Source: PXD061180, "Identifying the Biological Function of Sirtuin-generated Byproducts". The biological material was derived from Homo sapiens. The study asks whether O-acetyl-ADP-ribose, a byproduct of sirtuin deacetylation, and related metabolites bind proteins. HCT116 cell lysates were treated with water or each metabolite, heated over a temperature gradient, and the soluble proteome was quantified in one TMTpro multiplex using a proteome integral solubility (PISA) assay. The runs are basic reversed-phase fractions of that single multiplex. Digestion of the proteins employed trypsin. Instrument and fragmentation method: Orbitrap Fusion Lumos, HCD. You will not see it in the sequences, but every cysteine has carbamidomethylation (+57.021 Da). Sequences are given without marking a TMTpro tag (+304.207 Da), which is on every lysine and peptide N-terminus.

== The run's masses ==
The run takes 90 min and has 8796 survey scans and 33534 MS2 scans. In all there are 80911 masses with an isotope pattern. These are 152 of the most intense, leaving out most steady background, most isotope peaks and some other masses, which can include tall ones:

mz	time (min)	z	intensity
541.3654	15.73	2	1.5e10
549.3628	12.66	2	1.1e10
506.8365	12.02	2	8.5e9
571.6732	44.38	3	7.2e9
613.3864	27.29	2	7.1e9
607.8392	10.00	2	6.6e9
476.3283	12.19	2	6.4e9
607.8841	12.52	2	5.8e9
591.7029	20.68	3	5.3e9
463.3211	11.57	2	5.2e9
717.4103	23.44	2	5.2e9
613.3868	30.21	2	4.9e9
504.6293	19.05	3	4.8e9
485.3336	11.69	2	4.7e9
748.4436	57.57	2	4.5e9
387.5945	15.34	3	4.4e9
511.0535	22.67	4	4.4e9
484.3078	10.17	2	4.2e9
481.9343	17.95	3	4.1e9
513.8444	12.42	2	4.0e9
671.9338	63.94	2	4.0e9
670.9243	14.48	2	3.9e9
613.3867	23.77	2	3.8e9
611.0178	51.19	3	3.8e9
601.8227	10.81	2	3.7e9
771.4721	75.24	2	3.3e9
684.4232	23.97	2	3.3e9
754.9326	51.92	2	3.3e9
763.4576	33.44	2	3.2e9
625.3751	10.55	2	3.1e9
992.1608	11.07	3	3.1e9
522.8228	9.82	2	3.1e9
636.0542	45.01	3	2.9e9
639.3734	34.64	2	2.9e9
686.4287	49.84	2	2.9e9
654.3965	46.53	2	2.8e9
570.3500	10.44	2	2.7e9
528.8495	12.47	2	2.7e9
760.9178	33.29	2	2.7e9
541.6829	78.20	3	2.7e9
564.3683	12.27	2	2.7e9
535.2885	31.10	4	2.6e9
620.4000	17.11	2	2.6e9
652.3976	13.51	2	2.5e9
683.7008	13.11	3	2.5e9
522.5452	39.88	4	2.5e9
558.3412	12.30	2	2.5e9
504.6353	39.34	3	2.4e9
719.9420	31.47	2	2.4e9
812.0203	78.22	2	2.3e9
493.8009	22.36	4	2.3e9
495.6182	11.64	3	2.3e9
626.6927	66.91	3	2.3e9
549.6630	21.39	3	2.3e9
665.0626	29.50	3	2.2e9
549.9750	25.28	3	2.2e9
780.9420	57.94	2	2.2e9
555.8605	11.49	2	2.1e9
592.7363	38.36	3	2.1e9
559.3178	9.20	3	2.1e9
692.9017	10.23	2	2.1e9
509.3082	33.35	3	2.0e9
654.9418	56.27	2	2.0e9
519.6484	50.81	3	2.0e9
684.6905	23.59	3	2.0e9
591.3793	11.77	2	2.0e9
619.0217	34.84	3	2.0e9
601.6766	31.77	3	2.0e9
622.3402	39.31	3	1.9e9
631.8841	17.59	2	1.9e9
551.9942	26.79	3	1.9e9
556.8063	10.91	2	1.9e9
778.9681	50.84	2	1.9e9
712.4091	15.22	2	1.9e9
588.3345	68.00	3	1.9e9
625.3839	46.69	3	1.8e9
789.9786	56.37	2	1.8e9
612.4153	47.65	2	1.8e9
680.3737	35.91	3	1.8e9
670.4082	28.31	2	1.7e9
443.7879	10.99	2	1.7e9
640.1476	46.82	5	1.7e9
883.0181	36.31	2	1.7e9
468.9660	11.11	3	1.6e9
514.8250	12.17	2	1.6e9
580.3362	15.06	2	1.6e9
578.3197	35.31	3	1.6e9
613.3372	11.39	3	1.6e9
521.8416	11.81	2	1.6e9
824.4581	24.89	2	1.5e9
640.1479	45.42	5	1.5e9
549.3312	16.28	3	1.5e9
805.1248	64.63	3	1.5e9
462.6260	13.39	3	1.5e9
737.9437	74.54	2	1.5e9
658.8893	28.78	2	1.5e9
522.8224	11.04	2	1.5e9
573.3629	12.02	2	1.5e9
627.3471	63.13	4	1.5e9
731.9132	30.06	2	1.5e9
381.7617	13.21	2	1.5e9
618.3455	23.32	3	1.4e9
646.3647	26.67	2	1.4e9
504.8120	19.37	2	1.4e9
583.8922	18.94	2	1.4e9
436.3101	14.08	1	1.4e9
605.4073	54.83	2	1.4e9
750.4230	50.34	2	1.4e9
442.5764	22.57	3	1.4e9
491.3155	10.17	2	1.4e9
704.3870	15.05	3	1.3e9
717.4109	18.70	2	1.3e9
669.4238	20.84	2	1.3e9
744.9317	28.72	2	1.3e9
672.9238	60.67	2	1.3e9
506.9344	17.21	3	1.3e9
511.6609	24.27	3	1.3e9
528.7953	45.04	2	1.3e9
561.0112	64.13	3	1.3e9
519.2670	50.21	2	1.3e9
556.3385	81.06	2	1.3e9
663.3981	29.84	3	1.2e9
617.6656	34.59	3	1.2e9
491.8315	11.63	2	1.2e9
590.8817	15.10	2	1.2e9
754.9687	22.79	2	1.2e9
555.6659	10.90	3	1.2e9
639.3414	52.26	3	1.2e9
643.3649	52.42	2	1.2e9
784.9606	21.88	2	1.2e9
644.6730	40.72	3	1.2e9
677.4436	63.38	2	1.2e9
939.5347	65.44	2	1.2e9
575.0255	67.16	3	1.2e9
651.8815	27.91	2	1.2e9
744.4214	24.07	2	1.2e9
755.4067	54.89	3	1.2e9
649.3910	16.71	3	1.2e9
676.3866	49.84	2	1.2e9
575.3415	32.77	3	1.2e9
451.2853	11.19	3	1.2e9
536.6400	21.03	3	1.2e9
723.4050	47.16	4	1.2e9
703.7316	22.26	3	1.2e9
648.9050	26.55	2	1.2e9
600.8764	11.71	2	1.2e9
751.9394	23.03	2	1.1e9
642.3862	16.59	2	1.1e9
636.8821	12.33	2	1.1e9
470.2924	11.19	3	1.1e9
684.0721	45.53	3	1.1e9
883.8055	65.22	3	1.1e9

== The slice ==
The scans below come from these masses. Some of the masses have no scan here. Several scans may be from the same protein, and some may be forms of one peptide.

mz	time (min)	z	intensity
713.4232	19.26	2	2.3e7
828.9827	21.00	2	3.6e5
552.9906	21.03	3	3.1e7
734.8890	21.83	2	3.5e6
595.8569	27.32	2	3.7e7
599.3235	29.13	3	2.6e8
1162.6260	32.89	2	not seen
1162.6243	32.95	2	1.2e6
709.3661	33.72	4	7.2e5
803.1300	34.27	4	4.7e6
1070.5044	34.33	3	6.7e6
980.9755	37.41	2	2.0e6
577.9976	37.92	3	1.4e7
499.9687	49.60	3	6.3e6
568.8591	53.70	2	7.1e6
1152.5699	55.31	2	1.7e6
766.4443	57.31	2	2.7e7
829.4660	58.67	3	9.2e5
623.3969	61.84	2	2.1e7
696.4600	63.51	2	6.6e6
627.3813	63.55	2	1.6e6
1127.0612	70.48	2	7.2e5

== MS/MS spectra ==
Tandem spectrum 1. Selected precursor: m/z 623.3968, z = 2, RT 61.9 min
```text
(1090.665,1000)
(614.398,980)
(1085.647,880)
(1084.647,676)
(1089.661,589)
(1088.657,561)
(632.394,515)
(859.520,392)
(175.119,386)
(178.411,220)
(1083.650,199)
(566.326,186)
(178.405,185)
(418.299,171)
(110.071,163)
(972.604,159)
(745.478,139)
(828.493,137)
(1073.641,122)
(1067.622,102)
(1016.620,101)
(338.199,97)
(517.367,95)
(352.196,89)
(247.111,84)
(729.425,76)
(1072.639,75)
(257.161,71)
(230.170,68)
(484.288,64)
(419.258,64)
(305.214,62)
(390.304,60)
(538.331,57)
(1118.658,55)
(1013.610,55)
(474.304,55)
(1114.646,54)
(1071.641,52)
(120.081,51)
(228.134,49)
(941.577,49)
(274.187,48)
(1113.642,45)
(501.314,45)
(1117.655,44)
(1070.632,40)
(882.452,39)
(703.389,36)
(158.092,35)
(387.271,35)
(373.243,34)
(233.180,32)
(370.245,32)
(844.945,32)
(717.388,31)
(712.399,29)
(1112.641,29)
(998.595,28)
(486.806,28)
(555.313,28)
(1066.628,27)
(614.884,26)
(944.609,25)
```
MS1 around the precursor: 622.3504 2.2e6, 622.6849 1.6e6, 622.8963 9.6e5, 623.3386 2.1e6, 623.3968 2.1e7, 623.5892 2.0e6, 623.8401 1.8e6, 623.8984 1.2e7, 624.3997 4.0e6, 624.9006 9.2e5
Best match: LVDINLVR [very strong, 99%]
Matched peaks:
- y1-NH3, 158.092
- y1, 175.119
- y2-NH3, 257.161
- y2, 274.187
- cleaved tag, 305.214
- y3-NH3, 370.245
- y3, 387.271
- a1, 390.304
- b1, 418.299
- y4-NH3, 484.288
- y4, 501.314
- b2, 517.367
- y5, 614.398
- parent-NH3²⁺, 614.884
- b3, 632.394
- y6-NH3, 712.399
- y6, 729.425
- b4, 745.478
- y7, 828.493
- b5, 859.520
- a6, 944.609
- b6, 972.604

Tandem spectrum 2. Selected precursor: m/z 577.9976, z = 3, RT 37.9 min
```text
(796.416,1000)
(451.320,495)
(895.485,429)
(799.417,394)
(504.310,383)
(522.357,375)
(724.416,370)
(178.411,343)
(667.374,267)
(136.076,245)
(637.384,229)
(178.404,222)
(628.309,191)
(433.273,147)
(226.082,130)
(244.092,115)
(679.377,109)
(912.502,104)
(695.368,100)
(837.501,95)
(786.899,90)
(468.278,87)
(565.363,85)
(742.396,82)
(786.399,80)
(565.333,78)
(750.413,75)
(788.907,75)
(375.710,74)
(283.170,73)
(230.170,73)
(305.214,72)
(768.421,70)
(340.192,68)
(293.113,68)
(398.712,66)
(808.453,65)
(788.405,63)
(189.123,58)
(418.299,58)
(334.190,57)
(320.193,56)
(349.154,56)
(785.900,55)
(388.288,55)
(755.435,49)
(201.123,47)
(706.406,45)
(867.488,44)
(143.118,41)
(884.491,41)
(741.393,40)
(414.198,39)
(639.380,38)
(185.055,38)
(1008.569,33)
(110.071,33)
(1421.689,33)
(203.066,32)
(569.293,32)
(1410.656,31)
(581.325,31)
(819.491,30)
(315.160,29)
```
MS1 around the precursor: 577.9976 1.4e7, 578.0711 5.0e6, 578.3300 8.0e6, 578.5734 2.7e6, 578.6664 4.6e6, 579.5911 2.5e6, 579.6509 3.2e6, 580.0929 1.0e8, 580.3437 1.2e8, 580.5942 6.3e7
Best match: QAYEVLSDAK [very strong, 99%]
Matched peaks:
- imm Y, 136.076
- internal SD-H2O, 185.055
- internal LS, 201.123
- internal SD, 203.066
- internal YE, 293.113
- cleaved tag, 305.214
- b1, 433.273
- y1, 451.320
- b2, 504.310
- y2, 522.357
- y3, 637.384
- a3, 639.380
- b3, 667.374
- y4-H2O, 706.406
- y4, 724.416
- a4, 768.421
- b4, 796.416
- y5-H2O, 819.491
- y5, 837.501
- a5, 867.488
- b5, 895.485
- b6, 1008.569

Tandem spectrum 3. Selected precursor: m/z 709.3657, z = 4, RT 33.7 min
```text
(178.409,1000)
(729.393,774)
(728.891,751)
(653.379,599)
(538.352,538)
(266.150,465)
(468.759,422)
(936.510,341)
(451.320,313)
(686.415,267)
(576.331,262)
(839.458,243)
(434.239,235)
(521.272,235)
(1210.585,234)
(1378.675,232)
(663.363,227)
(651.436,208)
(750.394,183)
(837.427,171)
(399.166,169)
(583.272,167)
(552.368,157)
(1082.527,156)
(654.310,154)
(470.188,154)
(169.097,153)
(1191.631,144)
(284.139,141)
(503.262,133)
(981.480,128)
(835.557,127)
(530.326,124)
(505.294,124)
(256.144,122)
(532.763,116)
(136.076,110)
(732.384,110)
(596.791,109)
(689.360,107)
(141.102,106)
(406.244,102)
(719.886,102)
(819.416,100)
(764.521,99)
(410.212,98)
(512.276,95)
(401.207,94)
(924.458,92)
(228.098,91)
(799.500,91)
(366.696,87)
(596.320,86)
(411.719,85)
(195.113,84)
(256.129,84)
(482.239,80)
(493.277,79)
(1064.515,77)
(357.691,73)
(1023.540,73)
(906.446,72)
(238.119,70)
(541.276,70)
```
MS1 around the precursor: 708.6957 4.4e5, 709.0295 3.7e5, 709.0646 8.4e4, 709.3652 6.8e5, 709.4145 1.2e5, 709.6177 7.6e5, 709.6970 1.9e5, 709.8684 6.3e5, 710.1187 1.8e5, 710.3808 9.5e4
Best match: EAASSSSGTQPAPPAPASPWDSK [very strong, 99%]
Matched peaks:
- internal PA-CO, 141.102
- internal PA, 169.097
- internal PP, 195.113
- internal PAS-H2O, 238.119
- internal PAS, 256.129
- internal PW-CO, 256.144
- internal PAP, 266.150
- internal PW, 284.139
- internal PWD, 399.166
- y4-NH3²⁺, 411.719
- internal PAPPA, 434.239
- y1, 451.320
- y5²⁺, 468.759
- b2, 505.294
- y6²⁺, 512.276
- internal PPAPAS, 521.272
- y2, 538.352
- b3, 576.331
- y8²⁺, 596.320
- y3, 653.379
- b4, 663.363
- y11-H2O²⁺, 719.886
- y11²⁺, 728.891
- y11²⁺ M+1, 729.393
- b5-H2O, 732.384
- b5, 750.394
- b6-H2O, 819.416
- b6, 837.427
- y4, 839.458
- b7-H2O, 906.446
- b7, 924.458
- y5, 936.510
- b8, 981.480
- y6, 1023.540
- b9-H2O, 1064.515
- b9, 1082.527
- y8, 1191.631
- b10, 1210.585
- b12, 1378.675

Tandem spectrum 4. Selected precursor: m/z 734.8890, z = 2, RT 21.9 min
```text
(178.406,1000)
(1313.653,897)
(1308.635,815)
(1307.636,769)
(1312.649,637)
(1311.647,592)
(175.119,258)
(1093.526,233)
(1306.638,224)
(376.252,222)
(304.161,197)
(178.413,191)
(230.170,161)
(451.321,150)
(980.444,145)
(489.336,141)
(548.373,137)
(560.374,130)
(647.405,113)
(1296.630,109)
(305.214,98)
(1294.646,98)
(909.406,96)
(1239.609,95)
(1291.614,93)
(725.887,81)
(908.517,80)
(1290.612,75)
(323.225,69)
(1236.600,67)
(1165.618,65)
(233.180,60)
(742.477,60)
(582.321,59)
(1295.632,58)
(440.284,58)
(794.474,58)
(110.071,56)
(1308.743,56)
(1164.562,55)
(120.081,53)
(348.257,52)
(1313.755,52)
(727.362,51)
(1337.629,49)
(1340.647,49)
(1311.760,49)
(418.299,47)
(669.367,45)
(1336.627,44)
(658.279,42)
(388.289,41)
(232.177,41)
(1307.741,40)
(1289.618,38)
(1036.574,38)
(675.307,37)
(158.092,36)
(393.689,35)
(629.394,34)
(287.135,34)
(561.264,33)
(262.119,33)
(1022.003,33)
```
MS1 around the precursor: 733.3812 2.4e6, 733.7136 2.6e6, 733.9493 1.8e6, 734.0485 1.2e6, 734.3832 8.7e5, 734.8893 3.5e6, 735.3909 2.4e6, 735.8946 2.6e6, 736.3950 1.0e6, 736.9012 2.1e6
Best match: ALASFNQEER [very strong, 99%]
Matched peaks:
- imm F, 120.081
- y1-NH3, 158.092
- y1, 175.119
- y2-NH3, 287.135
- y2, 304.161
- cleaved tag, 305.214
- a1, 348.257
- b1, 376.252
- b2, 489.336
- b3, 560.374
- y4, 561.264
- b4-H2O, 629.394
- b4, 647.405
- y5-NH3, 658.279
- y5, 675.307
- parent-H2O²⁺, 725.887
- b5, 794.474
- b6, 908.517
- y7, 909.406
- y8, 980.444
- b7, 1036.574
- y9, 1093.526
- b8, 1165.618

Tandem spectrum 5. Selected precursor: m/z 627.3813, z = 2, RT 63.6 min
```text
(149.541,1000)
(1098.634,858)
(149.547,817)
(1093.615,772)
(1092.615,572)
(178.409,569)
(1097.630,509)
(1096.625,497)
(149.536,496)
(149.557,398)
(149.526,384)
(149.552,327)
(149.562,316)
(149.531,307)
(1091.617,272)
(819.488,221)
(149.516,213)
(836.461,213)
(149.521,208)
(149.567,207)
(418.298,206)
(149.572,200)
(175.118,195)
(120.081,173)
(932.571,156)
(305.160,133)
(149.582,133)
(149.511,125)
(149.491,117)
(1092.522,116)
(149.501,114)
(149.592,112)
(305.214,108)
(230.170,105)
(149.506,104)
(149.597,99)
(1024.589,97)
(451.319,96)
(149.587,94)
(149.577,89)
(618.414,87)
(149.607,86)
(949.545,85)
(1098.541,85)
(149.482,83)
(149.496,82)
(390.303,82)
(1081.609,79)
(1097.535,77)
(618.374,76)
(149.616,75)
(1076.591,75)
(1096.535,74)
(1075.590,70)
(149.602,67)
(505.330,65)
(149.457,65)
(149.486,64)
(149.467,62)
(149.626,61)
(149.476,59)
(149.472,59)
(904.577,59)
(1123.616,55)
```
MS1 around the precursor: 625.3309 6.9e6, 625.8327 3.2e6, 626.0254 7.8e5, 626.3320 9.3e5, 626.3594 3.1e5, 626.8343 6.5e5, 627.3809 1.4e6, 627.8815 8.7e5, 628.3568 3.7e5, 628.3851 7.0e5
Best match: LSVTLNFR [weak, 50%] or anything else [weak, 50%]
Matched peaks:
- imm F, 120.081
- y1, 175.118
- y2-NH3, 305.160
- cleaved tag, 305.214
- a1, 390.303
- b1, 418.298
- b2, 505.330
- parent-H2O²⁺, 618.374
- y7, 836.461
- a6, 904.577
- b6, 932.571

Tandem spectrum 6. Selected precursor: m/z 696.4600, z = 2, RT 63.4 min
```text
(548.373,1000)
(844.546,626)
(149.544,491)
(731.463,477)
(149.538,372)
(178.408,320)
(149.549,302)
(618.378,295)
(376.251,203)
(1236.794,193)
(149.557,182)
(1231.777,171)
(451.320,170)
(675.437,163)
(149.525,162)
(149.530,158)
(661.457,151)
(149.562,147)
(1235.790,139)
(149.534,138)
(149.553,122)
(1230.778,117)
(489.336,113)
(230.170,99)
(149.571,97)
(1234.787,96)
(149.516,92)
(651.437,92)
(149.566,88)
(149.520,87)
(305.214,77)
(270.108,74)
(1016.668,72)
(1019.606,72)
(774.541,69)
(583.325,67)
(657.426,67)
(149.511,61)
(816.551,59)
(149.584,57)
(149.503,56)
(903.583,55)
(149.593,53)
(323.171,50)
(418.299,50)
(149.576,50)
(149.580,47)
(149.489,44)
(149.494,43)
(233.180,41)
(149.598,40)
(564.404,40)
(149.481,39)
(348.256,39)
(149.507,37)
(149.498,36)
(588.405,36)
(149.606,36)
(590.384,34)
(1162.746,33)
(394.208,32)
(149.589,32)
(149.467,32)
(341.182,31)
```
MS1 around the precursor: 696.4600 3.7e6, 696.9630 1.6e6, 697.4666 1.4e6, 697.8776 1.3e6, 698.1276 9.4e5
Best match: ALELLPK [very strong, 99%]
Matched peaks:
- cleaved tag, 305.214
- a1, 348.256
- b1, 376.251
- y1, 451.320
- b2, 489.336
- y2, 548.373
- a3, 590.384
- b3, 618.378
- y3, 661.457
- b4, 731.463
- y4, 774.541
- a5, 816.551
- b5, 844.546
- y5, 903.583
- y6, 1016.668

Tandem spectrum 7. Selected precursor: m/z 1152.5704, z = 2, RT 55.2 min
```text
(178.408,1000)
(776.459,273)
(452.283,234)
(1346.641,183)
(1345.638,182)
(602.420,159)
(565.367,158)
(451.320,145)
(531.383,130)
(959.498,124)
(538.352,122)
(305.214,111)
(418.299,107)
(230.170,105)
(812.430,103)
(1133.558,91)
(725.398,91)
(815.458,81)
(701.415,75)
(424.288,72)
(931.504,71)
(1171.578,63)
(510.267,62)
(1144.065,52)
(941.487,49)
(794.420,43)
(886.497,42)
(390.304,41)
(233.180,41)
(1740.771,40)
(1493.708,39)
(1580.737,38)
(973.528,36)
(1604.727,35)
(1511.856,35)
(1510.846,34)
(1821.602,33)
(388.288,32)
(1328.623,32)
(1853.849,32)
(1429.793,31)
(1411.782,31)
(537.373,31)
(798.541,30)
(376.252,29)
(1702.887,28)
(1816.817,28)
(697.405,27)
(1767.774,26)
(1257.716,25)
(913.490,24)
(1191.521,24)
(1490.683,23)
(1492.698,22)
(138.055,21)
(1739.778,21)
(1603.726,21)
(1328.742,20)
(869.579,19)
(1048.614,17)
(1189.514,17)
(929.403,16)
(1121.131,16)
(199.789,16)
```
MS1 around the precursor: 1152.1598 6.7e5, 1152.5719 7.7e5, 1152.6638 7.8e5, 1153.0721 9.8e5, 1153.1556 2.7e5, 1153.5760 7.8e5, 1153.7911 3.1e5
Best match: FICSFPDCSANYSK [very strong, 99%]
Matched peaks:
- cleaved tag, 305.214
- a1, 424.288
- y1, 451.320
- b1, 452.283
- a2, 537.373
- y2, 538.352
- b2, 565.367
- a3, 697.405
- y3, 701.415
- b3, 725.398
- b4-H2O, 794.420
- b4, 812.430
- y4, 815.458
- y5, 886.497
- a5, 931.504
- b5-H2O, 941.487
- b5, 959.498
- y6, 973.528
- y7, 1133.558
- parent-NH3²⁺, 1144.065
- b7, 1171.578
- y9-NH3, 1328.623
- y9, 1345.638
- y9 M+1, 1346.641
- y10, 1492.698
- y10 M+1, 1493.708
- b11, 1603.726
- b11 M+1, 1604.727
- y12, 1739.778
- y12 M+1, 1740.771

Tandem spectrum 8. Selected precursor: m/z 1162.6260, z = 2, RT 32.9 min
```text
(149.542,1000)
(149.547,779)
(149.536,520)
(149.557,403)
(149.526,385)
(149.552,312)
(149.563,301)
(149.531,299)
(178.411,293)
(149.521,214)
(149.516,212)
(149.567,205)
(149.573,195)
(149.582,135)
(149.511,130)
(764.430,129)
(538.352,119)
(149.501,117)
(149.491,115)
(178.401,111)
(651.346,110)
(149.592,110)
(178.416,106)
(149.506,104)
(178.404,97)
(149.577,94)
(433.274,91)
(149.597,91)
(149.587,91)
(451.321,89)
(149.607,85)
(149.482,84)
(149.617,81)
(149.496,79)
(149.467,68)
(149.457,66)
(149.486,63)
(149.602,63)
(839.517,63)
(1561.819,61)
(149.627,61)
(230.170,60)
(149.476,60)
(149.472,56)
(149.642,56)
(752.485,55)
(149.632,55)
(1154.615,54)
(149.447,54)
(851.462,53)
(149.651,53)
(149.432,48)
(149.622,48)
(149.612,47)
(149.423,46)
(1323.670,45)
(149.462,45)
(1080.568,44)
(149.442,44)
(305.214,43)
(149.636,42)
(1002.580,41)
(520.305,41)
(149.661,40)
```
Best match: QSMISTQNQYSTLSK [strong, 90%]
Matched peaks:
- cleaved tag, 305.214
- b1, 433.274
- y1, 451.321
- b2, 520.305
- y2, 538.352
- b3, 651.346
- y4, 752.485
- b4, 764.430
- y5, 839.517
- b5, 851.462
- y6, 1002.580
- b7, 1080.568

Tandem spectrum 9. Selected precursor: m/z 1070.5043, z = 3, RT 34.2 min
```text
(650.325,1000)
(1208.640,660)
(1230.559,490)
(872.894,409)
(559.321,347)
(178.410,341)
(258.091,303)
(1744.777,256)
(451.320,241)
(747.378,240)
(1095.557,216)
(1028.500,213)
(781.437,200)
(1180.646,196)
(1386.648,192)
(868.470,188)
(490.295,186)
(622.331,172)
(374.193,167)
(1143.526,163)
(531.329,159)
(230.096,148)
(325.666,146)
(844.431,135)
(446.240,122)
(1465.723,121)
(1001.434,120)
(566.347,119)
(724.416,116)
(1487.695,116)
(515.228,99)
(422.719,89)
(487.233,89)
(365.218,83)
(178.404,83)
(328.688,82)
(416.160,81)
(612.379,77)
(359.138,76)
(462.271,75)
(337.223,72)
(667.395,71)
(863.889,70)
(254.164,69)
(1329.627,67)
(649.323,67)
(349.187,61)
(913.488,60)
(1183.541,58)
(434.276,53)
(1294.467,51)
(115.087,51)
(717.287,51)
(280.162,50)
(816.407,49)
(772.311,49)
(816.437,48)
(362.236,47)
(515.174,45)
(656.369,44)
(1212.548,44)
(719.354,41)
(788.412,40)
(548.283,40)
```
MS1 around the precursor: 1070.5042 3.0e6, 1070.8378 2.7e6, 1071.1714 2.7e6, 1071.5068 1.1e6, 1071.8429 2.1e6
Best match: GQCPPPPGLPCPCTGVSDCSGGTDK [very strong, 99%]
Matched peaks:
- internal CP-CO, 230.096
- internal CP, 258.091
- internal PPPG, 349.187
- internal PCT, 359.138
- b1, 362.236
- internal PPGL, 365.218
- internal PCTG, 416.160
- internal PPPPG, 446.240
- y1, 451.320
- internal PPPGL, 462.271
- b2, 490.295
- internal PCPC, 515.174
- internal PCTGV, 515.228
- internal PPPPGL, 559.321
- y2, 566.347
- a3, 622.331
- b3, 650.325
- y3, 667.395
- y4, 724.416
- b4, 747.378
- y5, 781.437
- a5, 816.437
- b5, 844.431
- y14-H2O²⁺, 863.889
- y6, 868.470
- y14²⁺, 872.894
- y16²⁺, 1001.434
- y7, 1028.500
- b8, 1095.557
- y8, 1143.526
- a9, 1180.646
- y20²⁺, 1183.541
- b9, 1208.640
- y9-H2O, 1212.548
- y9, 1230.559
- y10, 1329.627
- y11, 1386.648
- b11, 1465.723
- y12, 1487.695
- y14, 1744.777

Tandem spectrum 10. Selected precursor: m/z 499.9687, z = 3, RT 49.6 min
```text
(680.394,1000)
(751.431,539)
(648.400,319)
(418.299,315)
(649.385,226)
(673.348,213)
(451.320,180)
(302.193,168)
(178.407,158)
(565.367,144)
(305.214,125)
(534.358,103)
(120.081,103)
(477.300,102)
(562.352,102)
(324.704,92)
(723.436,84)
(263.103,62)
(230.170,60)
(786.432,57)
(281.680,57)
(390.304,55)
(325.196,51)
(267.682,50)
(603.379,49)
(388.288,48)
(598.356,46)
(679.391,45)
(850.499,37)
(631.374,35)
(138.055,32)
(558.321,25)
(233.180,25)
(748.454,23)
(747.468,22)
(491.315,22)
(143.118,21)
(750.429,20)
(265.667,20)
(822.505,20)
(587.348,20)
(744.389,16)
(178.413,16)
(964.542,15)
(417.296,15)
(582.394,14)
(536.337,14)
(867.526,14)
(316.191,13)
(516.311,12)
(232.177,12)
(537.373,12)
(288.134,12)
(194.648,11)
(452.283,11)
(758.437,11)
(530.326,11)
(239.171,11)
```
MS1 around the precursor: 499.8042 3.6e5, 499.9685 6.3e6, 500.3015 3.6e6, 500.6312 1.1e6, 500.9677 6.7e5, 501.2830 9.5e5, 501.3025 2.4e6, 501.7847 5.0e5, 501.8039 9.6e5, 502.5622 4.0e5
Best match: LFDAVNT(-h2o)K [strong, 90%]
Matched peaks:
- imm F, 120.081
- internal FD, 263.103
- y2²⁺, 267.682
- cleaved tag, 305.214
- y3-NH3²⁺, 316.191
- y3²⁺, 324.704
- a1, 390.304
- b1, 418.299
- y1, 451.320
- y2, 534.358
- a2, 537.373
- b2, 565.367
- y3-NH3, 631.374
- y3, 648.400
- b3, 680.394
- a4, 723.436
- y4, 747.468
- b4, 751.431
- a5, 822.505
- b5, 850.499
- b6, 964.542

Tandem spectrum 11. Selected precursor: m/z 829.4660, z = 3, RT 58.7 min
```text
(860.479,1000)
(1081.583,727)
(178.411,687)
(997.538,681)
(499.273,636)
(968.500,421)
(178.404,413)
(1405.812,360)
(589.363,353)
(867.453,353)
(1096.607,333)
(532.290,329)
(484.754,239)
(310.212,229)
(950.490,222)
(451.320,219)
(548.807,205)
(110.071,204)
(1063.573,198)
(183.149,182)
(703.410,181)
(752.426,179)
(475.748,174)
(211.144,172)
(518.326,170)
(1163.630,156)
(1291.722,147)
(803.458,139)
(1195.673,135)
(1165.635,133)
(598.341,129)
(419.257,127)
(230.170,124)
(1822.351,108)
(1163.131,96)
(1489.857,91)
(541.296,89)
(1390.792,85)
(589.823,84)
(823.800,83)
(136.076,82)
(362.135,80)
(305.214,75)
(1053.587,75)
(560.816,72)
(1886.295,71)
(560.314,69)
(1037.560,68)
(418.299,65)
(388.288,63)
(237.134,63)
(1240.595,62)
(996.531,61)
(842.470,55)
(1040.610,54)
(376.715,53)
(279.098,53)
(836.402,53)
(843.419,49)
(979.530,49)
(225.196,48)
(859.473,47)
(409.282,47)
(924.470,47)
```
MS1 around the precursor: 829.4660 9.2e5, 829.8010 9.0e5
Best match: NVAYDTLPIVVHGN(-nh3)GPTK [moderate, 70%] or anything else [very weak, 30%]
Matched peaks:
- imm H, 110.071
- imm Y, 136.076
- internal LP-CO, 183.149
- internal LP, 211.144
- internal VH, 237.134
- internal YD, 279.098
- cleaved tag, 305.214
- internal PIV, 310.212
- internal PIVV, 409.282
- b1, 419.257
- y1, 451.320
- y7²⁺, 499.273
- b2, 518.326
- y8²⁺, 548.807
- b3, 589.363
- y9-NH3²⁺, 589.823
- y9²⁺, 598.341
- y11²⁺, 703.410
- b4, 752.426
- y5, 803.458
- parent-NH3³⁺, 823.800
- b13²⁺, 842.470
- y14-NH3²⁺, 859.473
- y6, 860.479
- b5, 867.453
- b6-H2O, 950.490
- b6, 968.500
- y7-H2O, 979.530
- y7, 997.538
- a7, 1053.587
- b7-H2O, 1063.573
- b7, 1081.583
- y8, 1096.607
- y9, 1195.673
- b9, 1291.722
- b10, 1390.792
- y11, 1405.812
- b11, 1489.857

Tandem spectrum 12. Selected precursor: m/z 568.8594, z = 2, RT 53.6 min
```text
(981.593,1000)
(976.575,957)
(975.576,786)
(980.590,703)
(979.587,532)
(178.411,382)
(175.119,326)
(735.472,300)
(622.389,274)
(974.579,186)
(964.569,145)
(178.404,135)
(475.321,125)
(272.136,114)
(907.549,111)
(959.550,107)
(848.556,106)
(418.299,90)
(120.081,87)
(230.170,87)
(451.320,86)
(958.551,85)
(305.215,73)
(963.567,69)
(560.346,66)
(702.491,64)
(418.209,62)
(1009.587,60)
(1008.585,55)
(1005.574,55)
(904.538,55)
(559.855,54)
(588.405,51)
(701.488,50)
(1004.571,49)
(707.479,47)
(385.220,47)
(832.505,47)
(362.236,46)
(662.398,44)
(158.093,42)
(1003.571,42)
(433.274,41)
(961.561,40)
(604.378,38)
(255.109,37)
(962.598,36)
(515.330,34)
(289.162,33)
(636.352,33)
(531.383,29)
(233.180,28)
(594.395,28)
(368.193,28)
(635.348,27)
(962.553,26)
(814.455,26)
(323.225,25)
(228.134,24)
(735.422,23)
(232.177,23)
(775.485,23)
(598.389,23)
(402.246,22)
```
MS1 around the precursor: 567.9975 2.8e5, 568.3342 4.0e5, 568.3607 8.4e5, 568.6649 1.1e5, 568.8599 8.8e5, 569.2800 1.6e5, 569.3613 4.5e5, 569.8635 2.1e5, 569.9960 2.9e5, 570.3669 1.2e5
Best match: GIFLLNR [strong, 90%] or GIFILNR [very weak, 5%]
Matched peaks for the leading candidate:
- imm F, 120.081
- y1-NH3, 158.093
- y1, 175.119
- y2-NH3, 272.136
- y2, 289.162
- cleaved tag, 305.215
- b1, 362.236
- y3-NH3, 385.220
- y3, 402.246
- b2, 475.321
- y4, 515.330
- parent-H2O²⁺, 559.855
- parent-NH3²⁺, 560.346
- a3, 594.395
- b3-H2O, 604.378
- b3, 622.389
- y5, 662.398
- a4, 707.479
- b4, 735.472
- y6, 775.485
- b5, 848.556
- b6, 962.598

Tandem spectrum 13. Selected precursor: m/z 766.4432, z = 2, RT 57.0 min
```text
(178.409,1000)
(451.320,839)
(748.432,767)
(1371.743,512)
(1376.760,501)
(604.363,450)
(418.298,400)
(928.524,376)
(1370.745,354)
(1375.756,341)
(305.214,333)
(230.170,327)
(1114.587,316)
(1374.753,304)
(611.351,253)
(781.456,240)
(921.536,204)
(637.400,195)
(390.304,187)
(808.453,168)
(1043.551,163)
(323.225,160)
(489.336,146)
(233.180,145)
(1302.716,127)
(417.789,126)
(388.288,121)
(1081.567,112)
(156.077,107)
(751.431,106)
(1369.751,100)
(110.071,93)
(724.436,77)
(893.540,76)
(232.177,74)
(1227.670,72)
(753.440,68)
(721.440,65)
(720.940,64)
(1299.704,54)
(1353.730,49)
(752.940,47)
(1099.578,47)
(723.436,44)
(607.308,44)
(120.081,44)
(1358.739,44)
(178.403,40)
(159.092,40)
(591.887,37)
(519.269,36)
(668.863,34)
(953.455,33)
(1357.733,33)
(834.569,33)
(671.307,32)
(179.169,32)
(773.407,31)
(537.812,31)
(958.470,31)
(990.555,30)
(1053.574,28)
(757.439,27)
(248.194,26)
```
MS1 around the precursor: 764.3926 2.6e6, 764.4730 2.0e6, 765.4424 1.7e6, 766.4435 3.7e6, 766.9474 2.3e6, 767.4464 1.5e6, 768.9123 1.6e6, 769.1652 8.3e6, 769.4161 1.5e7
Best match: IADFGLCK [very strong, 99%]
Matched peaks:
- imm F, 120.081
- cleaved tag, 305.214
- a1, 390.304
- b1, 418.298
- y1, 451.320
- b2, 489.336
- b3, 604.363
- y2, 611.351
- a4, 723.436
- y3, 724.436
- b4, 751.431
- parent-H2O²⁺, 757.439
- y4, 781.456
- b5, 808.453
- a6, 893.540
- b6, 921.536
- y5, 928.524
- y6, 1043.551
- a7, 1053.574
- b7, 1081.567
- y7, 1114.587

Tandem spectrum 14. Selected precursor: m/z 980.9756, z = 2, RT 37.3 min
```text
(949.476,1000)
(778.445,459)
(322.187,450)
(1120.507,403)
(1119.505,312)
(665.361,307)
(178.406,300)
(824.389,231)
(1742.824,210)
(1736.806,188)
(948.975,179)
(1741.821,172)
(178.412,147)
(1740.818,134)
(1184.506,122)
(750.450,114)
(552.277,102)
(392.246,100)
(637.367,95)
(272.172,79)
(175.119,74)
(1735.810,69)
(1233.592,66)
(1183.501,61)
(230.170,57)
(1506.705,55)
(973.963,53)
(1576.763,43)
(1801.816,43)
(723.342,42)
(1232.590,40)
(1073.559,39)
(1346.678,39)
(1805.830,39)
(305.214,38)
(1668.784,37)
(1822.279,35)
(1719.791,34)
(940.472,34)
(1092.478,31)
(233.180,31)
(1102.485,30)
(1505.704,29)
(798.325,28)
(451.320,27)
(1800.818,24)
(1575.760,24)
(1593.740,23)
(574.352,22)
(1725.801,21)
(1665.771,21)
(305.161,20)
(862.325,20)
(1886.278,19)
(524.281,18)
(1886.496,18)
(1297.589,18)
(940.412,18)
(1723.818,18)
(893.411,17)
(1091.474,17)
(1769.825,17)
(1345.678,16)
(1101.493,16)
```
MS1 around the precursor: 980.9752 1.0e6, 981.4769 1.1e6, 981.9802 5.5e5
Best match: SCLIPM(ox)DTSAQDFR [very strong, 98%]
Matched peaks:
- y1, 175.119
- y2-NH3, 305.161
- cleaved tag, 305.214
- y2, 322.187
- b1, 392.246
- a2, 524.281
- b2, 552.277
- a3, 637.367
- b3, 665.361
- y6, 723.342
- a4, 750.450
- b4, 778.445
- y7, 824.389
- parent-CH4SO²⁺, 948.975
- b7-CH4SO, 1073.559
- y10-CH4SO, 1119.505
- y10-CH4SO M+1, 1120.507
- y10, 1183.501
- y11-CH4SO, 1232.590
- y12-CH4SO, 1345.678
- y13-CH4SO, 1505.704
- b12-CH4SO, 1575.760
- b12-CH4SO M+1, 1576.763

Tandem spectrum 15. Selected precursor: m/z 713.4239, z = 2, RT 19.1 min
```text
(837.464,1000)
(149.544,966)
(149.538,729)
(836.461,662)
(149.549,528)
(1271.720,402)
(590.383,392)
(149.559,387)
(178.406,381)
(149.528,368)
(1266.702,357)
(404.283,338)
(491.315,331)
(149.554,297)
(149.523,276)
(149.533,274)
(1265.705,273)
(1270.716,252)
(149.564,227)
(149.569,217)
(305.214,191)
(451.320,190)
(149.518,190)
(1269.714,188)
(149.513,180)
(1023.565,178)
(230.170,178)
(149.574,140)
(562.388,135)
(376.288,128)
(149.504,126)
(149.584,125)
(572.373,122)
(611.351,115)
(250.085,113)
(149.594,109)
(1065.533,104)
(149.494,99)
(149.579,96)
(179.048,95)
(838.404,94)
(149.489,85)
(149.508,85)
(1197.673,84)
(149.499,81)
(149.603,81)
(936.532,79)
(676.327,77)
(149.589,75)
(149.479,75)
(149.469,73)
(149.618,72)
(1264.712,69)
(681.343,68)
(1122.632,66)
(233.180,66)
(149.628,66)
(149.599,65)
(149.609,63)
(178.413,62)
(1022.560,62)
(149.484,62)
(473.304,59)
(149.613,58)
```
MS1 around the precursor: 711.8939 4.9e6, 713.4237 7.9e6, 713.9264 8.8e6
Best match: VSVPQCK [strong, 95%]
Matched peaks:
- cleaved tag, 305.214
- a1, 376.288
- b1, 404.283
- y1, 451.320
- b2-H2O, 473.304
- b2, 491.315
- a3, 562.388
- b3-H2O, 572.373
- b3, 590.383
- y2, 611.351
- y4, 836.461
- y6, 1022.560

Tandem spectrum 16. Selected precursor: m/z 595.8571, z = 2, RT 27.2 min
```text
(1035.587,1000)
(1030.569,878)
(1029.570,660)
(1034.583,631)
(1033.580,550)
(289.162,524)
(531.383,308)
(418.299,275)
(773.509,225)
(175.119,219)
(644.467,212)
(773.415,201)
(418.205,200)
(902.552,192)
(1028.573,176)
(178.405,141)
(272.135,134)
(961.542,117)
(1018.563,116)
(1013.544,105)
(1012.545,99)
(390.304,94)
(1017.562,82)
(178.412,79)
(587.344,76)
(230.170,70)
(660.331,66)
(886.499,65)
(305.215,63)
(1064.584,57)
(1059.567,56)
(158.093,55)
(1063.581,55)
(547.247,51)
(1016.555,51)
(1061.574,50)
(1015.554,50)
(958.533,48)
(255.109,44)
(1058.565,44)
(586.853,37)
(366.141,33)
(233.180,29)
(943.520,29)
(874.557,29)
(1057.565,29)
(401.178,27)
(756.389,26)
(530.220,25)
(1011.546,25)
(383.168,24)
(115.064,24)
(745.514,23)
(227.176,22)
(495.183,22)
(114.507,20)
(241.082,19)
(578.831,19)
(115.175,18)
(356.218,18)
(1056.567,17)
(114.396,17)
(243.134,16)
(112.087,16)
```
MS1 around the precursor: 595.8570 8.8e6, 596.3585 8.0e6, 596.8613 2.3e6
Best match: ILIEENR [very strong, 99%]
Matched peaks:
- imm R-NH3, 112.087
- y1-NH3, 158.093
- y1, 175.119
- y2-NH3, 272.135
- y2, 289.162
- cleaved tag, 305.215
- internal LIE, 356.218
- a1, 390.304
- y3-NH3, 401.178
- y3, 418.205
- b1, 418.299
- y4-NH3, 530.220
- b2, 531.383
- y4, 547.247
- parent-H2O²⁺, 586.853
- parent-NH3²⁺, 587.344
- b3, 644.467
- y5, 660.331
- a4, 745.514
- y6-NH3, 756.389
- y6, 773.415
- b4, 773.509
- a5, 874.557
- b5, 902.552

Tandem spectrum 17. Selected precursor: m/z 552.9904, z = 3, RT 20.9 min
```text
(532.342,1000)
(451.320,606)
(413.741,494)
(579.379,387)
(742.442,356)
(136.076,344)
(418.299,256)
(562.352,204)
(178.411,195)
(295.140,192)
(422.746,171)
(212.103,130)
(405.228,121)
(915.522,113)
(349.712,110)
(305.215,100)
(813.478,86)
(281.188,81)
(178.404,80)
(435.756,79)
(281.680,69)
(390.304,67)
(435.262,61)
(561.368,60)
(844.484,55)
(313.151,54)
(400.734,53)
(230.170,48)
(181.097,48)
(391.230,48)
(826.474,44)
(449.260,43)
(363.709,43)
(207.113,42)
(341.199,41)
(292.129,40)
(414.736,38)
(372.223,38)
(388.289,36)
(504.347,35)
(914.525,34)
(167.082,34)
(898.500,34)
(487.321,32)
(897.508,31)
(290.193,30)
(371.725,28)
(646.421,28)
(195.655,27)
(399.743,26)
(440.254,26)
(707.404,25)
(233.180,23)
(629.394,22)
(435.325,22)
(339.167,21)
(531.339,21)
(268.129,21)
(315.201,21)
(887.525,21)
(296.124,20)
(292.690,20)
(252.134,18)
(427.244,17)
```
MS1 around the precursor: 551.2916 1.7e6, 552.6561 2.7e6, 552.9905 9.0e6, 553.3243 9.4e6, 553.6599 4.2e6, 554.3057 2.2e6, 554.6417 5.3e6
Best match: INPNTAYQK [very strong, 99%]
Matched peaks:
- imm Y, 136.076
- internal NP, 212.103
- y2-NH3²⁺, 281.680
- y2²⁺, 290.193
- internal YQ, 292.129
- internal PNT-H2O, 295.140
- cleaved tag, 305.215
- internal PNT, 313.151
- y3²⁺, 371.725
- a1, 390.304
- b1, 418.299
- y1, 451.320
- a2, 504.347
- b2, 532.342
- y2-H2O, 561.368
- y2-NH3, 562.352
- y2, 579.379
- b3, 629.394
- y3, 742.442
- y4, 813.478
- b5-H2O, 826.474
- b5, 844.484
- a6, 887.525
- b6-H2O, 897.508
- b6-NH3, 898.500
- y5, 914.525
- b6, 915.522

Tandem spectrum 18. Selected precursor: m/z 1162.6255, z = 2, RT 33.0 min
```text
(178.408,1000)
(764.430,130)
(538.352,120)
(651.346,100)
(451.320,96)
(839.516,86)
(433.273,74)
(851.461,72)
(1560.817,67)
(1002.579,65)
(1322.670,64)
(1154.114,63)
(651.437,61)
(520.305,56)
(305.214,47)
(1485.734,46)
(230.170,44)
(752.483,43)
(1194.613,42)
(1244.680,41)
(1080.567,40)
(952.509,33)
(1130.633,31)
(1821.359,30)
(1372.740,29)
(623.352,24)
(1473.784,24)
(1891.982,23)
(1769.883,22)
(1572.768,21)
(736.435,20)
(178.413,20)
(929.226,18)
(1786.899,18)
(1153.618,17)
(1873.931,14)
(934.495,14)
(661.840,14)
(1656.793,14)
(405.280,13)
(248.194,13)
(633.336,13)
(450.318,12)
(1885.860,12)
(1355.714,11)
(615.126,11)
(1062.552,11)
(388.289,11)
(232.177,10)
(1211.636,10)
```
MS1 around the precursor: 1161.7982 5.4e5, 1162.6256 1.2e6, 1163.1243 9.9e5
Same precursor as scan 8 and at about the same time. Shared peaks include that scan's b4, b5, b7, y1, y2, y4, y5 and y6.
Best match: QSMISTQNQYSTLSK [very strong, 99%]
Matched peaks:
- cleaved tag, 305.214
- a1, 405.280
- b1, 433.273
- y1, 451.320
- b2, 520.305
- y2, 538.352
- a3, 623.352
- b3-H2O, 633.336
- b3, 651.346
- y3, 651.437
- a4, 736.435
- y4, 752.483
- b4, 764.430
- y5, 839.516
- b5, 851.461
- b6-H2O, 934.495
- b6, 952.509
- y6, 1002.579
- b7-H2O, 1062.552
- b7, 1080.567
- y7, 1130.633
- parent-H2O²⁺, 1153.618
- parent-NH3²⁺, 1154.114
- b8, 1194.613
- y8, 1244.680
- b9, 1322.670
- y9-NH3, 1355.714
- y9, 1372.740
- y10, 1473.784
- b10, 1485.734
- y11, 1560.817
- b11, 1572.768
- b12-NH3, 1656.793
- b13-NH3, 1769.883
- b13, 1786.899
- b14, 1873.931
- y14, 1891.982

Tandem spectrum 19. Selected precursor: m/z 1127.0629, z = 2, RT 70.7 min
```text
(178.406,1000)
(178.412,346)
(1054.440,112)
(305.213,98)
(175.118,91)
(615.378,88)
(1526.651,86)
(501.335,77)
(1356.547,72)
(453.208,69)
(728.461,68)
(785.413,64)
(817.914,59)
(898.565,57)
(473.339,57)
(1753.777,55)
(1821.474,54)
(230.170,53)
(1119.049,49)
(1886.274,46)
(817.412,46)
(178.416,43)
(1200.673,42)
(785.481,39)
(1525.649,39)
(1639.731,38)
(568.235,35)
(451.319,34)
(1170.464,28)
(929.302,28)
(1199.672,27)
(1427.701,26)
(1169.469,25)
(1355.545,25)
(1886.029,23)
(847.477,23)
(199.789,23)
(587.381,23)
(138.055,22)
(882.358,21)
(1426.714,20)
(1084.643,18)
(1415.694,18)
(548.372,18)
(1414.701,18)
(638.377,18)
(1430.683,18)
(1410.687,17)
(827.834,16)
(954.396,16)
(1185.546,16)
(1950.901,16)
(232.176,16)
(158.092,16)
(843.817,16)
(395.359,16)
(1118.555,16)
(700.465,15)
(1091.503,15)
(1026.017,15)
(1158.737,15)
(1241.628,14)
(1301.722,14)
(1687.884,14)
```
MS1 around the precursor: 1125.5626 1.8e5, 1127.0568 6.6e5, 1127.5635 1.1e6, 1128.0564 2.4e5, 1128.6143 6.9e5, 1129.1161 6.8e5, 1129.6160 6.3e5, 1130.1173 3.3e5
Best match: unidentified

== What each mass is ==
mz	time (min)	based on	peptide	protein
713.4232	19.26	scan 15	VSVPQCK	DPH1
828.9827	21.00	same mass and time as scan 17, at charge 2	INPNTAYQK	PPP4R3A (or a close relative)
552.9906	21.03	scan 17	INPNTAYQK	PPP4R3A (or a close relative)
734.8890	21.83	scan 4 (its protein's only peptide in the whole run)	ALASFNQEER	NKAPL (or a close relative) (rests on one peptide)
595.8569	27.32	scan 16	ILIEENR	PLOD3
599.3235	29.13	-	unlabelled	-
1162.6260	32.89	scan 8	QSMISTQNQYSTLSK	PKN2
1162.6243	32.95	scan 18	QSMISTQNQYSTLSK	PKN2
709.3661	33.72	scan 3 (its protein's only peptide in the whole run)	EAASSSSGTQPAPPAPASPWDSK	SCAF1 (rests on one peptide)
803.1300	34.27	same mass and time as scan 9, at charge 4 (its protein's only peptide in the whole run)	GQCPPPPGLPCPCTGVSDCSGGTDK	CD320 (rests on one peptide)
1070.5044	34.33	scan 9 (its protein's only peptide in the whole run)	GQCPPPPGLPCPCTGVSDCSGGTDK	CD320 (rests on one peptide)
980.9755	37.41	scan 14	SCLIPM(ox)DTSAQDFR	DPH1
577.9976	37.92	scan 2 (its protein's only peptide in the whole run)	QAYEVLSDAK	DNAJA1 (rests on one peptide)
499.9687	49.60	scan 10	LFDAVNT(-h2o)K	RBM26
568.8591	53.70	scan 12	GIFLLNR	PPP4R3A (or a close relative)
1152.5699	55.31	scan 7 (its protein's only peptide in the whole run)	FICSFPDCSANYSK	GTF3A (rests on one peptide)
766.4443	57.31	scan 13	IADFGLCK	PKN2 (or a close relative)
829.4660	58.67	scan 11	NVAYDTLPIVVHGN(-nh3)GPTK (uncertain)	PLOD3, if the peptide is right
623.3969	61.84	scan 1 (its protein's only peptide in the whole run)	LVDINLVR	FBXO38 (rests on one peptide)
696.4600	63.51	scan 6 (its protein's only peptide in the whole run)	ALELLPK	IKBKB (rests on one peptide)
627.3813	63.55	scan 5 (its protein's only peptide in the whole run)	LSVTLNFR (uncertain)	EFCAB6, if the peptide is right (rests on one peptide)
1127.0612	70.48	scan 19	unlabelled	-

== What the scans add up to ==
- Scans 8, 13 and 18: 2 peptides of Serine/threonine-protein kinase N2 (PKN2, Q16513). These scans cover residues 309-323 and 798-805 of its 984 residues. 1 of the peptides could also come from a close relative.
- Scans 12 and 17: 2 peptides of Serine/threonine-protein phosphatase 4 regulatory subunit 3A (PPP4R3A, Q6IN85). These scans cover residues 56-64 and 198-204 of its 833 residues. Each could also come from a close relative.
- Scans 14 and 15: 2 peptides of 2-(3-amino-3-carboxypropyl)histidine synthase subunit 1 (DPH1, Q9BZG8). These scans cover residues 131-144 and 198-204 of its 438 residues.